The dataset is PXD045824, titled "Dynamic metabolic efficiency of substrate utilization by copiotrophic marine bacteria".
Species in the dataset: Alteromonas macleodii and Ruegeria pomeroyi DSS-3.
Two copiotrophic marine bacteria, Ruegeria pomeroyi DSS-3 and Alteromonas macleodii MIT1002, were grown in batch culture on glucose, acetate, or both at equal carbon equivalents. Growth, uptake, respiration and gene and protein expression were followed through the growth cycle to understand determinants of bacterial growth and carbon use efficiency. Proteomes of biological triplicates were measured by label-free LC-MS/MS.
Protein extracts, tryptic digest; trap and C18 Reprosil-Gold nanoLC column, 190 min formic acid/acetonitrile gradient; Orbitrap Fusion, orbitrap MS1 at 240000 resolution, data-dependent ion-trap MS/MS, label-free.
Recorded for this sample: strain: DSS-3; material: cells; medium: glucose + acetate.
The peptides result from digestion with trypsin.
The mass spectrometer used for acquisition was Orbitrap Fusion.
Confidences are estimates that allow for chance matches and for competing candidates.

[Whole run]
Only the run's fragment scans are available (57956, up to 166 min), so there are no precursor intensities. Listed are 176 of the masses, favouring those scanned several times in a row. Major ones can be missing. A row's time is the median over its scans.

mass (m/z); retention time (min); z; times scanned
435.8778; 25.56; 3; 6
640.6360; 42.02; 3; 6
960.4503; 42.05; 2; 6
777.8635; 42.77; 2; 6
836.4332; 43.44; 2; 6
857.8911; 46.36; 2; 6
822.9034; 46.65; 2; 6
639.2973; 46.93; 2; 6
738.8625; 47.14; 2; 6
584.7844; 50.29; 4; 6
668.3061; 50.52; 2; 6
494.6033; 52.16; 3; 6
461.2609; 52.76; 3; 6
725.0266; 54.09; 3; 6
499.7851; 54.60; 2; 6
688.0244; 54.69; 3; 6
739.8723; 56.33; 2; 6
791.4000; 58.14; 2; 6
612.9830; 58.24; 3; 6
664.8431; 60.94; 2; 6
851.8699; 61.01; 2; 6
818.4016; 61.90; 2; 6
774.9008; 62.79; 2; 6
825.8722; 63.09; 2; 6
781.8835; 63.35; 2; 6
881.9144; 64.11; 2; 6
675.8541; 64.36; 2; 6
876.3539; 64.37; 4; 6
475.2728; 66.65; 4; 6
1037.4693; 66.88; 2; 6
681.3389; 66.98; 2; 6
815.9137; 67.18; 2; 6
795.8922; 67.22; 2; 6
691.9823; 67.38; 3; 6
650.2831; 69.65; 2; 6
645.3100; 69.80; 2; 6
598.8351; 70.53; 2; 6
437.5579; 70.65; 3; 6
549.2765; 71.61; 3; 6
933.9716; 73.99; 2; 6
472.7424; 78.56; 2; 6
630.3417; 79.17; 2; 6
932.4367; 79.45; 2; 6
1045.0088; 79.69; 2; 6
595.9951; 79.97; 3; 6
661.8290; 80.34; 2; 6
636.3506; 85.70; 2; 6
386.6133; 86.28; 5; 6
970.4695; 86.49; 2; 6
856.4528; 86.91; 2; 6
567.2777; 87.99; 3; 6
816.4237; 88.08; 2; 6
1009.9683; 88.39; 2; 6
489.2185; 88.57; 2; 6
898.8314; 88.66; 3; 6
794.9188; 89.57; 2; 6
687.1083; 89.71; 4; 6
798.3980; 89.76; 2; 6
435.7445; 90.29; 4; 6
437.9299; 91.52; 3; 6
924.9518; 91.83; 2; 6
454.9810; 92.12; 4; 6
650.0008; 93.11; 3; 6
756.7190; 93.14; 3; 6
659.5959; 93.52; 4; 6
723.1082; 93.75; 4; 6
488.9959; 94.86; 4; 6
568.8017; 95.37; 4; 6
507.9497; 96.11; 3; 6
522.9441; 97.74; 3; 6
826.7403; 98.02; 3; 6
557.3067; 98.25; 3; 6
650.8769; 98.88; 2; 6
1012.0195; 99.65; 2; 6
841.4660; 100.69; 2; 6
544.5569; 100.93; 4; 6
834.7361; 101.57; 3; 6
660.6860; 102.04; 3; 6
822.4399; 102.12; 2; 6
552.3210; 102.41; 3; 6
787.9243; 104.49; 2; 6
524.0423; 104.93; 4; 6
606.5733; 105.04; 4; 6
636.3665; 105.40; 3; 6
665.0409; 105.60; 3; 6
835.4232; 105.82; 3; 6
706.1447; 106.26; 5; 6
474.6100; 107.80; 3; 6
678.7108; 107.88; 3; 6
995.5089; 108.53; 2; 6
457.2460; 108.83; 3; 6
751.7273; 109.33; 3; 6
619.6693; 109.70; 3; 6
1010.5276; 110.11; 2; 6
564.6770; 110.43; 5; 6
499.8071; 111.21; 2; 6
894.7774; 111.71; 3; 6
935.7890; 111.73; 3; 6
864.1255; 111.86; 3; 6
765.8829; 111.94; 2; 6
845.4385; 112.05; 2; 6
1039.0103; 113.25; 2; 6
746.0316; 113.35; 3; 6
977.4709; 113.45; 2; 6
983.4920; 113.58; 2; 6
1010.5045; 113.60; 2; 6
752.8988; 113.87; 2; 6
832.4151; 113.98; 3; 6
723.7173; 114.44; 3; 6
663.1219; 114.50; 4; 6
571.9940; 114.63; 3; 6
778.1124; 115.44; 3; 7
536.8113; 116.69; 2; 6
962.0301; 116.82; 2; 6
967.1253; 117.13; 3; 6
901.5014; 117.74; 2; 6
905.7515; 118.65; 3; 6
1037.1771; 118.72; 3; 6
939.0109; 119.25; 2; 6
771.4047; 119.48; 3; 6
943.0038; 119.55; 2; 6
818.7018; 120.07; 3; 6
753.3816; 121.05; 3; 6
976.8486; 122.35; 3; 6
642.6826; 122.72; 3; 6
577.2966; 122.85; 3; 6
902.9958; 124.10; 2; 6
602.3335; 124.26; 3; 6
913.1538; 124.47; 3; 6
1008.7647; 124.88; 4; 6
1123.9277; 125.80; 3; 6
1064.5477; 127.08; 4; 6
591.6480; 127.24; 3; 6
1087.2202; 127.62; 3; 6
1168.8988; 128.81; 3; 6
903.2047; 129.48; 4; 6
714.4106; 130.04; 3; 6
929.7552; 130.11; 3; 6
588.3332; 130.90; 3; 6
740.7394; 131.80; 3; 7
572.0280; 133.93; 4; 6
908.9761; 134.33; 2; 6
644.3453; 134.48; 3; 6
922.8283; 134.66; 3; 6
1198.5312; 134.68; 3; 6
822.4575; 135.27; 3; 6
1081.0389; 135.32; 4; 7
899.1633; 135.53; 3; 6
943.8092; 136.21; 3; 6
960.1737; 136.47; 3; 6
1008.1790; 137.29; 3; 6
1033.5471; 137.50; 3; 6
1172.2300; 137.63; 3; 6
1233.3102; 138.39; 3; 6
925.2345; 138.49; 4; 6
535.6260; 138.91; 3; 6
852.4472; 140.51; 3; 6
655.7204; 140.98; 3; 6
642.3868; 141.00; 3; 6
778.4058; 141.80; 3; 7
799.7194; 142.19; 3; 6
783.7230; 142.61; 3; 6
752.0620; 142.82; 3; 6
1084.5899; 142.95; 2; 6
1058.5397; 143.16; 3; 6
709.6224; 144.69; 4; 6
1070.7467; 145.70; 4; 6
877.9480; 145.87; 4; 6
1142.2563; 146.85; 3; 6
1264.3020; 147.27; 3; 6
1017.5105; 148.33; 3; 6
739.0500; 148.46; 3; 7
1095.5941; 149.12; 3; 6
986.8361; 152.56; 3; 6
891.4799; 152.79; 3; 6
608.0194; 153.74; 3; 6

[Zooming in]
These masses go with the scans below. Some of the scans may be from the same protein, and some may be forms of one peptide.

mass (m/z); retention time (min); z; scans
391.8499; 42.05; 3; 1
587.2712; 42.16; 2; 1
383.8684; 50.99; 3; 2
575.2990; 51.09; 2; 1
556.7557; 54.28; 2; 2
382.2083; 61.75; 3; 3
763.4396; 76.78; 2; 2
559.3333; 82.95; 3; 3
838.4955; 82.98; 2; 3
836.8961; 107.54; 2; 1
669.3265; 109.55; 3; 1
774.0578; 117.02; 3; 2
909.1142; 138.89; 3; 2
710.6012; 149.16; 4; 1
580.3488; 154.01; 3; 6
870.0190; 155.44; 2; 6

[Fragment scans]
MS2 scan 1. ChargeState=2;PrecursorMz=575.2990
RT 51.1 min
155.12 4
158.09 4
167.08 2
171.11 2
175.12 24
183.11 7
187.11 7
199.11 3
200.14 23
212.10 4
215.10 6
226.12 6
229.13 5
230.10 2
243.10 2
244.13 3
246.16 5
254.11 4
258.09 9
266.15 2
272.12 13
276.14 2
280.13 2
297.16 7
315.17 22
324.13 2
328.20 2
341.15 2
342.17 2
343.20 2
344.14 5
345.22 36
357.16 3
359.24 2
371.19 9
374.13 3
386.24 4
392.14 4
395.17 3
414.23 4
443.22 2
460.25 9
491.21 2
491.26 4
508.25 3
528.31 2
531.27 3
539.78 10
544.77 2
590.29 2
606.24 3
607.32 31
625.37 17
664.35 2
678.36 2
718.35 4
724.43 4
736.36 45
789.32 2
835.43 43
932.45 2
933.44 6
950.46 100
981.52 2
Interpreted peaks:
175.12 y1 +R
246.16 y2 +A
345.22 y3 +V
460.25 y4 +D
607.32 y5 +F
736.36 y6 +E
835.43 y7 +V
950.46 y8 +D
539.78 y9^2 +K
200.14 b2 +AK
315.17 b3 +D
414.23 b4 +V
158.09 y1-NH3
229.13 y2-NH3
328.20 y3-NH3
443.22 y4-NH3
590.29 y5-NH3
718.35 y6-H2O
932.45 y8-H2O
933.44 y8-NH3
531.27 y9-NH3^2
183.11 b2-NH3
297.16 b3-H2O
386.24 a4
171.11 internal VA
187.11 internal DV-CO
215.10 internal DV
244.13 internal KD
343.20 internal KDV
344.14 internal DVE
374.13 internal EFD-H2O
392.14 internal EFD
491.21 internal DVEF
Likeliest peptide: AKDVEFDVAR [99%]

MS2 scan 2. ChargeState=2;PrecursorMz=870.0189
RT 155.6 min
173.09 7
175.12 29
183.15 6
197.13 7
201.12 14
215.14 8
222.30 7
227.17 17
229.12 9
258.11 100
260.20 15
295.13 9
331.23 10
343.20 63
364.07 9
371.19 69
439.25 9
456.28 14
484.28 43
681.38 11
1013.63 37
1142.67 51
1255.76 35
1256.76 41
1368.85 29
Interpreted peaks:
260.20 y2 +LK
331.23 y3 +A
1013.63 y10
1142.67 y11 +E
1255.76 y12 +L
1368.85 y13 +L
258.11 b3 +AAD
371.19 b4 +I
484.28 b5 +L
343.20 a4
201.12 internal DI-CO
227.17 internal IL
229.12 internal DI
1256.76 y12 iso1
Likeliest peptide: AADILLEGVDKVLAALK [90%]

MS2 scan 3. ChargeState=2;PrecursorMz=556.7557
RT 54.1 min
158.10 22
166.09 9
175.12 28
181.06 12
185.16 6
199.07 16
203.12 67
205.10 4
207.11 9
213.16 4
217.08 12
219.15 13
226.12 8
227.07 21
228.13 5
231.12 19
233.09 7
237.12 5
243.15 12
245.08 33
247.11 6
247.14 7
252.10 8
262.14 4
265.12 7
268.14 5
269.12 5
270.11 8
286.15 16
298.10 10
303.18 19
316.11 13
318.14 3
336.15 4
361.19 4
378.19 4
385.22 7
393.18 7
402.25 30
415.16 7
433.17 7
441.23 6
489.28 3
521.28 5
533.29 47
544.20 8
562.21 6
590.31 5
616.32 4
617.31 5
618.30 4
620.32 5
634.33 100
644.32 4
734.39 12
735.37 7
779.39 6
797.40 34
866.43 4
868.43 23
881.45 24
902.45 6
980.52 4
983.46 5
Interpreted peaks:
175.12 y1 +R
303.18 y2 +Q
402.25 y3 +V
533.29 y4 +M
634.33 y5 +T
797.40 y6 +Y
868.43 y7 +A
983.46 y8 +D
245.08 b2 +ED
316.11 b3 +A
286.15 y2-NH3
385.22 y3-NH3
616.32 y5-H2O
617.31 y5-NH3
779.39 y6-H2O
227.07 b2-H2O
298.10 b3-H2O
562.21 b5-H2O
217.08 a2
205.10 internal TM-CO
228.13 internal VQ
233.09 internal TM
237.12 internal YT-CO
247.11 internal YT-H2O
265.12 internal YT
318.14 internal AYT-H2O
336.15 internal AYT
Likeliest peptide: EDAYTMVQR [99%]
Looks chimeric with: MVFVNKMDK/2 at m/z 556.29, with b2 231.12, y2 262.14, b3 378.19, y3 393.18, y4 521.28, y6 734.39, y7 881.45, y8 980.52

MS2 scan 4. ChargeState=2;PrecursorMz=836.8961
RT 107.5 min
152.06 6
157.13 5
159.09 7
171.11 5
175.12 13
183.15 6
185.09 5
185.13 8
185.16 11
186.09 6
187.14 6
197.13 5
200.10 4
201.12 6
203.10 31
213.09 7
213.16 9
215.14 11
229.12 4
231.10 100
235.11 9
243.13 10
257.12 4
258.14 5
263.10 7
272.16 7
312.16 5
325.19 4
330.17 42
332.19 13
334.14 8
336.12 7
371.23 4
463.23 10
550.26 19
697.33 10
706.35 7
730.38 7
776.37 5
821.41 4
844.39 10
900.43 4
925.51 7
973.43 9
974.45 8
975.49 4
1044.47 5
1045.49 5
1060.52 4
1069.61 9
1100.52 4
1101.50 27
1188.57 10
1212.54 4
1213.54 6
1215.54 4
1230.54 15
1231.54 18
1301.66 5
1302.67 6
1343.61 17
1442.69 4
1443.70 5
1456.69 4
Interpreted peaks:
332.19 y3 +GQK
463.23 y4 +M
550.26 y5 +S
697.33 y6 +F
844.39 y7 +F
973.43 y8 +E
1044.47 y9 +A
1101.50 y10 +G
1230.54 y11 +E
1343.61 y12 +L
1442.69 y13 +V
231.10 b2 +TE
330.17 b3 +V
258.14 y2-NH3
1212.54 y11-H2O
1213.54 y11-NH3
213.09 b2-H2O
312.16 b3-H2O
203.10 a2
185.16 internal VL-CO
186.09 internal GQ
201.12 internal EV-CO
213.16 internal VL
215.14 internal LE-CO
229.12 internal EV
235.11 internal FS
243.13 internal LE
1231.54 y11 iso1
1443.70 y13 iso1
Likeliest peptide: TEVLEGAEFFSMGQK [99%]

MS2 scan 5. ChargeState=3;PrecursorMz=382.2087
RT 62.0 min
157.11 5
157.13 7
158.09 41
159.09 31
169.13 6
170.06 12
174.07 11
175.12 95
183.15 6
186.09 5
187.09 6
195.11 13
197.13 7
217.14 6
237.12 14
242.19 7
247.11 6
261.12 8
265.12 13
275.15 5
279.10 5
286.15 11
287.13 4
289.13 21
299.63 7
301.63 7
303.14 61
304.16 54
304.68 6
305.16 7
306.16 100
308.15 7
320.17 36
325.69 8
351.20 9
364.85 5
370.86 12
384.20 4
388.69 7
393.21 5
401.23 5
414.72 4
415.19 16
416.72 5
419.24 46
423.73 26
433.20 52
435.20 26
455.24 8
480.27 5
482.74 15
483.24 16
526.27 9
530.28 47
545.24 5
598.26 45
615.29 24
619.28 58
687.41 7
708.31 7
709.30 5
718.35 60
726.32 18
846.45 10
Interpreted peaks:
175.12 y1 +R
304.16 y2 +E
433.20 y3 +E
619.28 y4 +W
718.35 y5 +V
846.45 y6 +K
423.73 y6^2
480.27 y7^2 +L
186.09 b2 +NA
157.11 y1-H2O
286.15 y2-H2O
415.19 y3-H2O
301.63 y4-NH3^2
414.72 y6-H2O^2
158.09 a2
242.19 internal LK
159.09 W immonium
Likeliest peptide: NALKVWEER [99%]
Looks chimeric with: YRYDQLMR/3 at m/z 382.19, with y2 306.16, b2 320.17, y3 419.24, b3 483.24, b4 598.26, b5 726.32

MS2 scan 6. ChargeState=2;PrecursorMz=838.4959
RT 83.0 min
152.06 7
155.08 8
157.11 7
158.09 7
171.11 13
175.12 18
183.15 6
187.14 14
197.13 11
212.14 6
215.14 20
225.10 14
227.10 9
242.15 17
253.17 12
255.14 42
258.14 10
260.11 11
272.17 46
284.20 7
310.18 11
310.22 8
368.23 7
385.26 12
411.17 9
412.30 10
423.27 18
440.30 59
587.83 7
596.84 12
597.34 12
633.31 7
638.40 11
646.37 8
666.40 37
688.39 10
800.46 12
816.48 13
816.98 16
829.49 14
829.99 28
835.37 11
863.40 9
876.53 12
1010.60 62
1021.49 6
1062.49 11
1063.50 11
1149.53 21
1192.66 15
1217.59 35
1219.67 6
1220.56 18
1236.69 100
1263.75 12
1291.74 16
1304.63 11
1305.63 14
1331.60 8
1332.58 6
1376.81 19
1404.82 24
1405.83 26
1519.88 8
Interpreted peaks:
175.12 y1 +R
272.17 y2 +P
385.26 y3 +I
800.46 y7
1010.60 y9 +PI
1236.69 y11 +PE
171.11 b2 +LG
284.20 b3 +L
440.30 b4 +R
666.40 b6 +PE
876.53 b8 +PI
1192.66 b11 +STQ
596.84 b11^2
1291.74 b12 +V
646.37 b12^2
1404.82 b13 +I
157.11 y1-H2O
158.09 y1-NH3
255.14 y2-NH3
368.23 y3-NH3
1219.67 y11-NH3
688.39 y12-NH3^2
423.27 b4-NH3
587.83 b11-H2O^2
412.30 a4
638.40 a6
1263.75 a12
829.49 precursor-H2O^2
829.99 precursor-NH3^2
227.10 internal PE
597.34 b11^2 iso1
1405.83 b13 iso1
Likeliest peptide: LGLRPEPISTQVIPR [99%]

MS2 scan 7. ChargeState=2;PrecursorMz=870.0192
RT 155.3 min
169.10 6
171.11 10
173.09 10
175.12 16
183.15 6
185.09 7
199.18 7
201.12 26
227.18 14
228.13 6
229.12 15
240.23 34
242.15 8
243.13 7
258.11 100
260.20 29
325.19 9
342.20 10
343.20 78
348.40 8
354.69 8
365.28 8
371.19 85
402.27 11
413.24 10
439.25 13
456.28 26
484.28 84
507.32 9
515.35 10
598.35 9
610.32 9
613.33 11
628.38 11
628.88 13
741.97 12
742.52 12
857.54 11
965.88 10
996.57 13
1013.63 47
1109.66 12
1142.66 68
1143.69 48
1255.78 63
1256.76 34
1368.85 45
Same precursor as scan 2 and at about the same time. Shared peaks include scan 2's b3, b4, b5, y2, y10 and y13.
Interpreted peaks:
260.20 y2 +LK
402.27 y4 +AA
515.35 y5 +L
742.52 y7 +KV
857.54 y8 +D
1013.63 y10 +GV
507.32 y10^2
628.38 y12^2 +LE
1368.85 y13 +L
258.11 b3 +AAD
371.19 b4 +I
484.28 b5 +L
343.20 a4
456.28 a5
199.18 internal IL-CO
201.12 internal DI-CO
227.18 internal IL
229.12 internal DI
243.13 internal LE
342.20 internal DIL
413.24 internal ADIL
628.88 y12^2 iso1
Likeliest peptide: AADILLEGVDKVLAALK [99%]

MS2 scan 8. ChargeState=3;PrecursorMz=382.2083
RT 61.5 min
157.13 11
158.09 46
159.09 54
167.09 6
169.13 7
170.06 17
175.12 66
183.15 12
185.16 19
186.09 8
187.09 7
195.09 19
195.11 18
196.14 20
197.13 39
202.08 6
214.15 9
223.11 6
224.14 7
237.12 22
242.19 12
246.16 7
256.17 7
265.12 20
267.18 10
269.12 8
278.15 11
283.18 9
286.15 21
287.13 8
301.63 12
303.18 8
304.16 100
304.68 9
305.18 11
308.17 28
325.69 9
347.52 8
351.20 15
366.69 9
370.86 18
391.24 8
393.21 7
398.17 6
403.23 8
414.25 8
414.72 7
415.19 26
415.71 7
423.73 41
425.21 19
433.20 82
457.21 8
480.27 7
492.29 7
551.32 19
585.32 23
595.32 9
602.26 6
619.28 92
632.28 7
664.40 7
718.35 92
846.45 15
The same precursor as scan 5. The peaks in common include scan 5's y1, y2, y3, y4, y5, y6, y6^2 and y7^2.
Interpreted peaks:
175.12 y1 +R
304.16 y2 +E
433.20 y3 +E
619.28 y4 +W
718.35 y5 +V
846.45 y6 +K
423.73 y6^2
480.27 y7^2 +L
186.09 b2 +NA
286.15 y2-H2O
287.13 y2-NH3
415.19 y3-H2O
602.26 y4-NH3
301.63 y4-NH3^2
414.72 y6-H2O^2
158.09 a2
242.19 internal LK
414.25 internal KVW
159.09 W immonium
Likeliest peptide: NALKVWEER [99%]

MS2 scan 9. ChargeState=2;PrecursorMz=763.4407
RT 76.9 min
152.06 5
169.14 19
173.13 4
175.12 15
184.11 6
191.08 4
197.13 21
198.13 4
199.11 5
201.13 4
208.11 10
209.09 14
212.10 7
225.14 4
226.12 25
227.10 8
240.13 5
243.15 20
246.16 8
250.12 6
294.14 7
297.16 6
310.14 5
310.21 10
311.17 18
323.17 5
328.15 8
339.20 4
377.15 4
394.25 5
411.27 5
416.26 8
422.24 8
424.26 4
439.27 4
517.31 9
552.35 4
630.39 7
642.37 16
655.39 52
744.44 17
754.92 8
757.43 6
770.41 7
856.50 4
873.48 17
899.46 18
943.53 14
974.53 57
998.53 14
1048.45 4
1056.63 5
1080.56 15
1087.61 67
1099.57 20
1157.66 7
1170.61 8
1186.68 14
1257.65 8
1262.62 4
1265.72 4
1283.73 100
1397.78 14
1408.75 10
Interpreted peaks:
175.12 y1 +R
246.16 y2 +A
416.26 y4 +GL
517.31 y5 +T
630.39 y6 +L
744.44 y7 +N
873.48 y8 +E
974.53 y9 +T
1087.61 y10 +L
1186.68 y11 +V
1283.73 y12 +P
642.37 y12^2
1397.78 y13 +N
243.15 b2 +KN
439.27 b4 +PV
552.35 b5 +L
1265.72 y12-H2O
225.14 b2-H2O
226.12 b2-NH3
323.17 b3-NH3
422.24 b4-NH3
754.92 precursor-NH3^2
197.13 internal PV
212.10 internal NP
310.21 internal PVL
311.17 internal NPV
424.26 internal NPVL
Likeliest peptide: KNPVLTENLTGLAR [99%]

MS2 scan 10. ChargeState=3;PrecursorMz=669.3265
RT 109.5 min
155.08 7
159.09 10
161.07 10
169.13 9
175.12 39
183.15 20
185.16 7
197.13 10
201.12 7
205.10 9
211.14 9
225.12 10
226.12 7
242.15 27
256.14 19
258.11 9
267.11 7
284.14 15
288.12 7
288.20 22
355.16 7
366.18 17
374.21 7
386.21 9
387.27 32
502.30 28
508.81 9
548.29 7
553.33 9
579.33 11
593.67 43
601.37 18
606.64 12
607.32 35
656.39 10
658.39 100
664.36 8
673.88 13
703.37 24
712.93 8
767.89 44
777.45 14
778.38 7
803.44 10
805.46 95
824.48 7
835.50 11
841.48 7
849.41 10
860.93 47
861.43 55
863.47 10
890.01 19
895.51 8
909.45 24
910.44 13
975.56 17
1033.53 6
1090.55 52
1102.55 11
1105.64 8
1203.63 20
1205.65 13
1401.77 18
Interpreted peaks:
175.12 y1 +R
288.20 y2 +L
548.29 y4 +ME
778.38 y6 +TE
1102.55 y9 +PVQ
703.37 y11^2 +FR
767.89 y12^2 +E
860.93 y13^2 +W
909.45 y14^2 +P
606.64 y14^3
161.07 a2
159.09 W immonium
861.43 y13^2 iso1
Likeliest peptide: GMPWEFRPVQTEMELR [99%]
Looks chimeric with: LQVEHPVTEGIFGVDLVR/3 at m/z 670.03, with b2 242.15, y3 387.27, y4 502.30, y5 601.37, b5 607.32, y6 658.39, b7 803.44, y7 805.46, y9 975.56, b9 1033.53, b10 1090.55, b11 1203.63, y11 1205.65, y13 1401.77

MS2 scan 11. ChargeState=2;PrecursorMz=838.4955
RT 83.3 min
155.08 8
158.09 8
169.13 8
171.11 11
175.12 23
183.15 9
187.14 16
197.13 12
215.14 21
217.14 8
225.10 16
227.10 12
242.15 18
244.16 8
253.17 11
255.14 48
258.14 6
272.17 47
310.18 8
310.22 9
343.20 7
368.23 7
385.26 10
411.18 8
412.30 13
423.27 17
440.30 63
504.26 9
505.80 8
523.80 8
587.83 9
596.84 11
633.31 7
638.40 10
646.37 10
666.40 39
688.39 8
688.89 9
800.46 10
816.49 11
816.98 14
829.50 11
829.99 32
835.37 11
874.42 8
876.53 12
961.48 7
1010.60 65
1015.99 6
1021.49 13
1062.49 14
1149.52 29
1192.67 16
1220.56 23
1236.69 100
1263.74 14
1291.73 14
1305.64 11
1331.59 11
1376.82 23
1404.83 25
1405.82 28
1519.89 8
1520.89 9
Same precursor as scan 6 and at about the same time. Shared peaks include that scan's b12^2, b13, y1, y2, y3, y7, y9 and y11.
Interpreted peaks:
175.12 y1 +R
272.17 y2 +P
385.26 y3 +I
800.46 y7
1010.60 y9 +PI
505.80 y9^2
1236.69 y11 +PE
171.11 b2 +LG
440.30 b4 +LR
666.40 b6 +PE
876.53 b8 +PI
1192.67 b11 +STQ
596.84 b11^2
1291.73 b12 +V
646.37 b12^2
1404.83 b13 +I
158.09 y1-NH3
255.14 y2-NH3
368.23 y3-NH3
688.39 y12-NH3^2
423.27 b4-NH3
523.80 b10-H2O^2
587.83 b11-H2O^2
412.30 a4
638.40 a6
1263.74 a12
1376.82 a13
829.99 precursor-NH3^2
227.10 internal PE
688.89 y12-NH3^2 iso1
1405.82 b13 iso1
Likeliest peptide: LGLRPEPISTQVIPR [99%]

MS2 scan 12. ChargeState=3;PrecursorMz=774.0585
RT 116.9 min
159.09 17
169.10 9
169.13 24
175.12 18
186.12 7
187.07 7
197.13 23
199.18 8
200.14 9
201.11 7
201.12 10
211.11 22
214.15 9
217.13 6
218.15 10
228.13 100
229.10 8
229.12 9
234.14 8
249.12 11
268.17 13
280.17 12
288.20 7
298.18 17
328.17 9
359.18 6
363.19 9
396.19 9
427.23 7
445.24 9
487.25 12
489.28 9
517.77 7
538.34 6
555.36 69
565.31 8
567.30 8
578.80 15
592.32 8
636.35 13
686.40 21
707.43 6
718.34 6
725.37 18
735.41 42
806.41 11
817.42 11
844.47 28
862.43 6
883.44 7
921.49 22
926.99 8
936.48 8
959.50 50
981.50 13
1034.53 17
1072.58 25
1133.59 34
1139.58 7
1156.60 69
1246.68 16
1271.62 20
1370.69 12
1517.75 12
Interpreted peaks:
218.15 y2 +AK
489.28 y4 +RD
718.34 y6 +ND
817.42 y7 +V
1156.60 y10 +PEI
578.80 y10^2
1271.62 y11 +D
1370.69 y12 +V
1517.75 y13 +F
883.44 y15^2 +TF
981.50 y17^2 +PV
228.13 b2 +VQ
359.18 b3 +M
201.12 y2-NH3
211.11 b2-NH3
200.14 a2
280.17 internal PVT-H2O
298.18 internal PVT
328.17 internal MPV
396.19 internal TFF
445.24 internal PVTF
592.32 internal PVTFF
Likeliest peptide: VQMPVTFFVDPEIVNDRDAK [99%]
Looks chimeric with: GITNLHVPSDVIIDASMPAVIR/3 at m/z 773.42, with y1 175.12, y2 288.20, y5 555.36, b6 636.35, y6 686.40, b7 735.41, y8 844.47, y9 959.50, b10 1034.53, y10 1072.58, b11 1133.59, b12 1246.68

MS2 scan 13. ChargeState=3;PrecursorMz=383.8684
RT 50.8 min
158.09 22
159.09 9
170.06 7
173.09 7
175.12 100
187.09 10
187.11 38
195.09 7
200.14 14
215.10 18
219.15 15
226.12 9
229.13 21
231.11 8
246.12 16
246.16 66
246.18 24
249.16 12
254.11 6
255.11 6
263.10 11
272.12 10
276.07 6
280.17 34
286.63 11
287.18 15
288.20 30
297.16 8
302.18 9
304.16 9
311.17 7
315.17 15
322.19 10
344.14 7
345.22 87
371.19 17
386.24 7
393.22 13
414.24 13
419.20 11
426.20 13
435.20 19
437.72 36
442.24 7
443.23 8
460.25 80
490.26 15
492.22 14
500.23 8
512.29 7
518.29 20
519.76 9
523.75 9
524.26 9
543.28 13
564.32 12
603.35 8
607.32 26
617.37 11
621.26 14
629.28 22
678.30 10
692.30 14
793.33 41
Same neutral mass as scan 1, at another charge and at about the same time. Recurring here: that scan's b2, b4, y1, y2, y3, y4 and y5.
Interpreted peaks:
175.12 y1 +R
246.16 y2 +A
345.22 y3 +V
460.25 y4 +D
607.32 y5 +F
304.16 y5^2
200.14 b2 +AK
414.24 b4 +DV
543.28 b5 +E
158.09 y1-NH3
229.13 y2-NH3
442.24 y4-H2O
297.16 b3-H2O
386.24 a4
187.11 internal DV-CO
215.10 internal DV
263.10 internal FD
344.14 internal DVE
Likeliest peptide: AKDVEFDVAR [99%]

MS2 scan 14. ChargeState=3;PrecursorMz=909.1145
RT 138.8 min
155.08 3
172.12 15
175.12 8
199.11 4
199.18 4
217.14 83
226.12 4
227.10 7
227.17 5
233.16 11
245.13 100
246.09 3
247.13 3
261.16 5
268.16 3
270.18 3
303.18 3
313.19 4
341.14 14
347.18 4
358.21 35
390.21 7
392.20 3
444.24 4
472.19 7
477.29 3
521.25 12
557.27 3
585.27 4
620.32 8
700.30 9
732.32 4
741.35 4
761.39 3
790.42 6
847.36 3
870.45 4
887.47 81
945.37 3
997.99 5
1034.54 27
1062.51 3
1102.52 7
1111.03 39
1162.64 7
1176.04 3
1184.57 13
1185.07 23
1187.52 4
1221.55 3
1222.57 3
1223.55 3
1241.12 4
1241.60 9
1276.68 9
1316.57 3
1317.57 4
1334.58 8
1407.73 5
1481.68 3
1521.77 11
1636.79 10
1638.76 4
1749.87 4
Interpreted peaks:
175.12 y1 +R
303.18 y2 +Q
390.21 y3 +S
521.25 y4 +M
620.32 y5 +V
790.42 y7 +GL
887.47 y8 +P
444.24 y8^2
1034.54 y9 +F
1162.64 y10 +K
1276.68 y11 +N
1407.73 y12 +M
1521.77 y13 +N
761.39 y13^2
1636.79 y14 +D
1749.87 y15 +L
997.99 y17^2 +NM
1062.51 y18^2 +E
1111.03 y19^2 +P
1184.57 y20^2 +F
245.13 b2 +ML
358.21 b3 +I
870.45 y8-NH3
1102.52 y19-NH3^2
1176.04 y20-NH3^2
217.14 a2
155.08 internal PG
199.11 internal PE-CO
199.18 internal LI-CO
227.10 internal PE
227.17 internal LI
233.16 internal IF-CO
246.09 internal NM
261.16 internal IF
268.16 internal PGL
270.18 internal GLV
341.14 internal PEN
472.19 internal PENM
585.27 internal PENML
700.30 internal PENMLD
1185.07 y20^2 iso1
Likeliest peptide: MLIFPENMLDNMNKFPGLVMSQR [99%]

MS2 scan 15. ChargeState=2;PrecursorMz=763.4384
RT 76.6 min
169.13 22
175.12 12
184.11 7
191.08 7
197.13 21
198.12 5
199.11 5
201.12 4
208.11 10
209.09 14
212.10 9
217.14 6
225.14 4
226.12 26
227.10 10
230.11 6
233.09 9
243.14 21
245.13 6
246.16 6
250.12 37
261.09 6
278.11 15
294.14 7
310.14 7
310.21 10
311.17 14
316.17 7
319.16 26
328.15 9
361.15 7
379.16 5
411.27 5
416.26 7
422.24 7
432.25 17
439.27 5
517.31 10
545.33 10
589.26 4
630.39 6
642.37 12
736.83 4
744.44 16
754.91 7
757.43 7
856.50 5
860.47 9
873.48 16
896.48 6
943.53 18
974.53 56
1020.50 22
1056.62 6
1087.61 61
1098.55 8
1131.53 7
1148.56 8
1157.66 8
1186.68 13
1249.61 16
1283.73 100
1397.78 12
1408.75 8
The same precursor as scan 9 and at about the same time. Shared peaks include scan 9's y7, y8, y9, y10, y11, y12, y12^2 and y13.
Interpreted peaks:
175.12 y1 +R
246.16 y2 +A
416.26 y4 +GL
517.31 y5 +T
630.39 y6 +L
744.44 y7 +N
873.48 y8 +E
974.53 y9 +T
1087.61 y10 +L
1186.68 y11 +V
1283.73 y12 +P
642.37 y12^2
1397.78 y13 +N
243.14 b2 +KN
439.27 b4 +PV
896.48 b8
225.14 b2-H2O
226.12 b2-NH3
422.24 b4-NH3
169.13 internal PV-CO
184.11 internal NP-CO
197.13 internal PV
212.10 internal NP
310.21 internal PVL
311.17 internal NPV
Likeliest peptide: KNPVLTENLTGLAR [99%]
Looks chimeric with: NYTQC[+57.0215]DSLLIGDK/2 at m/z 763.86, with b2 278.11, y3 319.16, b3 379.16, y4 432.25, y5 545.33, y8 860.47, y9 1020.50, y10 1148.56, y11 1249.61

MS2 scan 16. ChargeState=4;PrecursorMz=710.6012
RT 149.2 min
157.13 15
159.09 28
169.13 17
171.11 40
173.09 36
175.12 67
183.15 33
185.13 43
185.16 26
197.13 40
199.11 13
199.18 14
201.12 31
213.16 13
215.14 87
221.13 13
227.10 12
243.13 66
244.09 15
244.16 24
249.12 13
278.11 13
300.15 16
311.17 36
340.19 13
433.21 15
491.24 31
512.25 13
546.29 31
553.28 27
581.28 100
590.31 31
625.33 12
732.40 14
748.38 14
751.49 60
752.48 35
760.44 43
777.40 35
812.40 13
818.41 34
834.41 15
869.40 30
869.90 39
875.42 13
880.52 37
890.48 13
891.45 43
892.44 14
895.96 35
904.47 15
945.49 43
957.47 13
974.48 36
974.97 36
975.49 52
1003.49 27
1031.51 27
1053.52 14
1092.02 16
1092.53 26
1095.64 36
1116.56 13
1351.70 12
Interpreted peaks: -
Likeliest peptide: none found

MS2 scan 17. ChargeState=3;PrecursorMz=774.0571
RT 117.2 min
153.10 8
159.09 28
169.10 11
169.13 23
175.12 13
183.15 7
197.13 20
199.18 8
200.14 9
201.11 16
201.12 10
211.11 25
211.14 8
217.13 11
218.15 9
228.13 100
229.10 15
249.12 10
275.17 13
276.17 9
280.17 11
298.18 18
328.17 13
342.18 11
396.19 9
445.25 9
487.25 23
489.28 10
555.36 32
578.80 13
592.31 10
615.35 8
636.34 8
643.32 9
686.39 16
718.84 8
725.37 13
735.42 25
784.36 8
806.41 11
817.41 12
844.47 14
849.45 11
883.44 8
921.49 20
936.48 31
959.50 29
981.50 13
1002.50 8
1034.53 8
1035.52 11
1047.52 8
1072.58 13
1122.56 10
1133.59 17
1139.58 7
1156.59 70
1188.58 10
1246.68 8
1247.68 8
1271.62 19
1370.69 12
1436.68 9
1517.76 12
The same precursor as scan 12 and at about the same time. Shared peaks include that scan's y7, y10, y10^2, y11, y12, y13, y15^2 and y17^2.
Interpreted peaks:
218.15 y2 +AK
489.28 y4 +RD
817.41 y7 +VND
1156.59 y10 +PEI
578.80 y10^2
1271.62 y11 +D
1370.69 y12 +V
1517.76 y13 +F
883.44 y15^2 +TF
981.50 y17^2 +PV
228.13 b2 +VQ
201.12 y2-NH3
211.11 b2-NH3
200.14 a2
280.17 internal PVT-H2O
298.18 internal PVT
328.17 internal MPV
396.19 internal TFF
445.25 internal PVTF
592.31 internal PVTFF
Likeliest peptide: VQMPVTFFVDPEIVNDRDAK [99%]
Looks chimeric with: GITNLHVPSDVIIDASMPAVIR/3 at m/z 773.42, with y1 175.12, y5 555.36, b6 636.34, b7 735.42, y8 844.47, y9 959.50, b10 1034.53, y10 1072.58, b11 1133.59, b12 1246.68

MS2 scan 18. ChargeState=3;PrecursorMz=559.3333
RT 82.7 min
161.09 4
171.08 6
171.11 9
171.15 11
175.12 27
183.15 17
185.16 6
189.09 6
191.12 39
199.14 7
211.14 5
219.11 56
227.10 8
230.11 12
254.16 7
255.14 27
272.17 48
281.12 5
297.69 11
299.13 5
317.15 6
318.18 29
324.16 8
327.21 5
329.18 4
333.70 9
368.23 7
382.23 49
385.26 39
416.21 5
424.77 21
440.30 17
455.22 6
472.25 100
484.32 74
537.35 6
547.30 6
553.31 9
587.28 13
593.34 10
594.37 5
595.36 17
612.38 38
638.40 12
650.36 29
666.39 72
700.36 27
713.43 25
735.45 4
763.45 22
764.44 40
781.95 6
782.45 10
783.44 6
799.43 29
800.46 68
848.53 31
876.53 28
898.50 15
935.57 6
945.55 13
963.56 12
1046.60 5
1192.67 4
Same neutral mass as scan 6, in a different charge state and at about the same time. Recurring here: scan 6's b4, b6, b8, b11, y1, y2, y3 and y7.
Interpreted peaks:
175.12 y1 +R
272.17 y2 +P
385.26 y3 +I
484.32 y4 +V
612.38 y5 +Q
713.43 y6 +T
800.46 y7 +S
781.95 y14^2
171.11 b2 +LG
440.30 b4 +LR
537.35 b5 +P
666.39 b6 +E
333.70 b6^2
763.45 b7 +P
382.23 b7^2
876.53 b8 +I
963.56 b9 +S
1192.67 b11 +TQ
254.16 y2-H2O
255.14 y2-NH3
368.23 y3-NH3
595.36 y5-NH3
782.45 y7-H2O
783.44 y7-NH3
945.55 b9-H2O
1046.60 b10-H2O
638.40 a6
735.45 a7
848.53 a8
935.57 a9
161.09 internal ST-CO
171.08 internal ST-H2O
183.15 internal PI-CO
189.09 internal ST
211.14 internal PI
227.10 internal PE
230.11 internal TQ
299.13 internal STQ-H2O
317.15 internal STQ
324.16 internal PEP
327.21 internal GLR
329.18 internal TQV
416.21 internal STQV
Likeliest peptide: LGLRPEPISTQVIPR [99%]

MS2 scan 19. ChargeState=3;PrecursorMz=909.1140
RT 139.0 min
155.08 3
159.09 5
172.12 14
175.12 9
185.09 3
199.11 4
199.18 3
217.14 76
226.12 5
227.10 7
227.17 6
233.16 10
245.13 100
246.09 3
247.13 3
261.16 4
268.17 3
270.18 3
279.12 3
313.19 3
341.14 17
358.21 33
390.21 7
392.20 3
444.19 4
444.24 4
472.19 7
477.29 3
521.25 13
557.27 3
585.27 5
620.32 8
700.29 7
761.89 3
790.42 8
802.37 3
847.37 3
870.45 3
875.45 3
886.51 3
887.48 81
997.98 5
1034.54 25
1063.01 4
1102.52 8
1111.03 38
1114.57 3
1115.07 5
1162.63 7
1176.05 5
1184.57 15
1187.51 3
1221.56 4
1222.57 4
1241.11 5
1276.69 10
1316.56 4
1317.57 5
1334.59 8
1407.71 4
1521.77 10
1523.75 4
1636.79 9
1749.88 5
The same precursor as scan 14 and at about the same time. Shared peaks include scan 14's y11, y12, y13, y14, y15, y17^2, y19^2 and y20^2.
Interpreted peaks:
175.12 y1 +R
390.21 y3 +SQ
521.25 y4 +M
620.32 y5 +V
790.42 y7 +GL
887.48 y8 +P
444.24 y8^2
1034.54 y9 +F
1162.63 y10 +K
1276.69 y11 +N
1407.71 y12 +M
1521.77 y13 +N
1636.79 y14 +D
1749.88 y15 +L
875.45 y15^2
997.98 y17^2 +NM
1111.03 y19^2 +PE
1184.57 y20^2 +F
1241.11 y21^2 +I
245.13 b2 +ML
358.21 b3 +I
870.45 y8-NH3
1102.52 y19-NH3^2
1176.05 y20-NH3^2
217.14 a2
155.08 internal PG
199.11 internal PE-CO
199.18 internal LI-CO
227.10 internal PE
227.17 internal LI
233.16 internal IF-CO
246.09 internal NM
261.16 internal IF
268.17 internal PGL
270.18 internal GLV
341.14 internal PEN
472.19 internal PENM
585.27 internal PENML
700.29 internal PENMLD
Likeliest peptide: MLIFPENMLDNMNKFPGLVMSQR [99%]

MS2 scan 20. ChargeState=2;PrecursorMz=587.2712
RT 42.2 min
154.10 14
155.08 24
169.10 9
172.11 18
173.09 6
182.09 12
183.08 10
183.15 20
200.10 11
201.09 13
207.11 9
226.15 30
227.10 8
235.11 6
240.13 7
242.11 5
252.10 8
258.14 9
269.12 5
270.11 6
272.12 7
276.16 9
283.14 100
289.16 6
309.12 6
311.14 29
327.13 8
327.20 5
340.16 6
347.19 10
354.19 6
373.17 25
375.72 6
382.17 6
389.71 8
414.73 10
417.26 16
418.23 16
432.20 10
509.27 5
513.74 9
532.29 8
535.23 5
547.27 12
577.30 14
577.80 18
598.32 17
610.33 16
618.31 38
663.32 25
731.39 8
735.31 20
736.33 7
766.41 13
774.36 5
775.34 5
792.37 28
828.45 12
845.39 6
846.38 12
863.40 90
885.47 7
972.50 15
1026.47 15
Interpreted peaks:
417.26 y3 +RNK
663.32 y5 +MD
792.37 y6 +E
863.40 y7 +A
432.20 y7^2
1026.47 y8 +Y
513.74 y8^2
311.14 b2 +FY
774.36 y6-H2O
775.34 y6-NH3
845.39 y7-H2O
846.38 y7-NH3
283.14 a2
Likeliest peptide: FYAEMDRNK [99%]
Looks chimeric with: QASGPIAEAAEK/2 at m/z 586.30, with b2 200.10, y2 276.16, y3 347.19, y4 418.23, y5 547.27, y6 618.31, y7 731.39, y8 828.45, y9 885.47, y10 972.50

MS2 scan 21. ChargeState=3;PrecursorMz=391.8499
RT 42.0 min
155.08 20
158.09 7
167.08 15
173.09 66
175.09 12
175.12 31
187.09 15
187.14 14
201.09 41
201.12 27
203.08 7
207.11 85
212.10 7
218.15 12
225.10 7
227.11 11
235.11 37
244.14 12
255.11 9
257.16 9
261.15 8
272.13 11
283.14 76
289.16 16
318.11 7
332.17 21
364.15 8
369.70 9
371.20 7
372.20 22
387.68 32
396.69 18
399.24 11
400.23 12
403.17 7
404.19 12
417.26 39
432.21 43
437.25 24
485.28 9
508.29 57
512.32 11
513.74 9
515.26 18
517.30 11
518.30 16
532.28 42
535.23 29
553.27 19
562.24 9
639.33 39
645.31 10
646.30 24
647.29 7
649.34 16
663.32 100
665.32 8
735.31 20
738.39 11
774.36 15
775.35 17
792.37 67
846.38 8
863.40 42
Same neutral mass as scan 20, at another charge and at about the same time. Shared peaks include that scan's y3, y5, y6, y7, y7^2 and y8^2.
Interpreted peaks:
261.15 y2 +NK
417.26 y3 +R
532.28 y4 +D
663.32 y5 +M
332.17 y5^2
792.37 y6 +E
396.69 y6^2
863.40 y7 +A
432.21 y7^2
513.74 y8^2 +Y
400.23 y3-NH3
515.26 y4-NH3
645.31 y5-H2O
646.30 y5-NH3
774.36 y6-H2O
775.35 y6-NH3
387.68 y6-H2O^2
846.38 y7-NH3
283.14 a2
173.09 internal AE-CO
201.09 internal AE
207.11 internal YA-CO
235.11 internal YA
244.14 internal DR-CO
272.13 internal DR
364.15 internal YAE
403.17 internal MDR
Likeliest peptide: FYAEMDRNK [99%]

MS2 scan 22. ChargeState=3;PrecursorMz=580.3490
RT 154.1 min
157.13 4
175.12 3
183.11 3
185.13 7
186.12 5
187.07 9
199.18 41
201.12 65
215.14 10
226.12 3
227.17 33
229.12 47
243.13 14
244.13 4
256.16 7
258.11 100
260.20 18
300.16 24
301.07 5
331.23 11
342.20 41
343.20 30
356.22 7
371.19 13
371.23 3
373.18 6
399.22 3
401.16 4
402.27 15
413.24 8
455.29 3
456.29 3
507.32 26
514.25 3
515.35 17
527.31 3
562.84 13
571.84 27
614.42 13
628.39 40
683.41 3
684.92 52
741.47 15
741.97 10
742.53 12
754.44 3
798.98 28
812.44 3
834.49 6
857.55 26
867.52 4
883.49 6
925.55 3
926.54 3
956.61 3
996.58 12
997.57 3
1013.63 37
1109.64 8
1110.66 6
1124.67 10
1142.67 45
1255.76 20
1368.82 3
The same neutral mass as scan 7, at another charge. Recurring here: scan 7's b4, y2, y4, y5, y8, y10, y10^2 and y12^2.
Interpreted peaks:
260.20 y2 +LK
331.23 y3 +A
402.27 y4 +A
515.35 y5 +L
614.42 y6 +V
857.55 y8 +DK
956.61 y9 +V
1013.63 y10 +G
507.32 y10^2
1142.67 y11 +E
571.84 y11^2
1255.76 y12 +L
628.39 y12^2
684.92 y13^2 +L
741.47 y14^2 +I
798.98 y15^2 +D
834.49 y16^2 +A
258.11 b3 +AAD
371.19 b4 +I
1124.67 y11-H2O
562.84 y11-H2O^2
343.20 a4
157.13 internal LA-CO
185.13 internal LA
187.07 internal AD
199.18 internal IL-CO
201.12 internal DI-CO
215.14 internal LE-CO
227.17 internal IL
229.12 internal DI
243.13 internal LE
244.13 internal DK
256.16 internal LAA
300.16 internal ADI
342.20 internal DIL
356.22 internal LLE
399.22 internal LEGV
401.16 internal EGVD
413.24 internal ADIL
455.29 internal DILL
Likeliest peptide: AADILLEGVDKVLAALK [99%]

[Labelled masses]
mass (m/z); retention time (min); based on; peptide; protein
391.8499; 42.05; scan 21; FYAEMDRNK; purB
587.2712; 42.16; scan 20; FYAEMDRNK; purB
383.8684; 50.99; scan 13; AKDVEFDVAR; purB
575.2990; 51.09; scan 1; AKDVEFDVAR; purB
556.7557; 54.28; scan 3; EDAYTMVQR; purB
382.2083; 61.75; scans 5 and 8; NALKVWEER; purB
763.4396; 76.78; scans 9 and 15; KNPVLTENLTGLAR; purB
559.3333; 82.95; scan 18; LGLRPEPISTQVIPR; purB
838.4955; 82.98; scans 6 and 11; LGLRPEPISTQVIPR; purB
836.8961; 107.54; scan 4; TEVLEGAEFFSMGQK; purB
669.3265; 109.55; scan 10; GMPWEFRPVQTEMELR; ctaG
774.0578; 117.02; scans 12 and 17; VQMPVTFFVDPEIVNDRDAK; ctaG
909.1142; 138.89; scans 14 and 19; MLIFPENMLDNMNKFPGLVMSQR; purB
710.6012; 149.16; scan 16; no label; -
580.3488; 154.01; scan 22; AADILLEGVDKVLAALK; purB
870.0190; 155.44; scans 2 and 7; AADILLEGVDKVLAALK; purB

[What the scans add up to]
- Scans 1, 2, 3, 4, 5, 6, 7, 8, 9, 11, 13, 14, 15, 18, 19, 20, 21 and 22: 9 peptides of Adenylosuccinate lyase (purB, Q5LR27). These scans cover residues 51-60, 112-128, 160-168, 205-219, 249-263, 272-285, 337-359 and 372-389 of its 434 residues.
- Scans 10, 12 and 17: 2 peptides of Cytochrome c oxidase assembly protein CtaG (ctaG, Q5LNX9). These scans cover residues 70-85 and 140-159 of its 191 residues.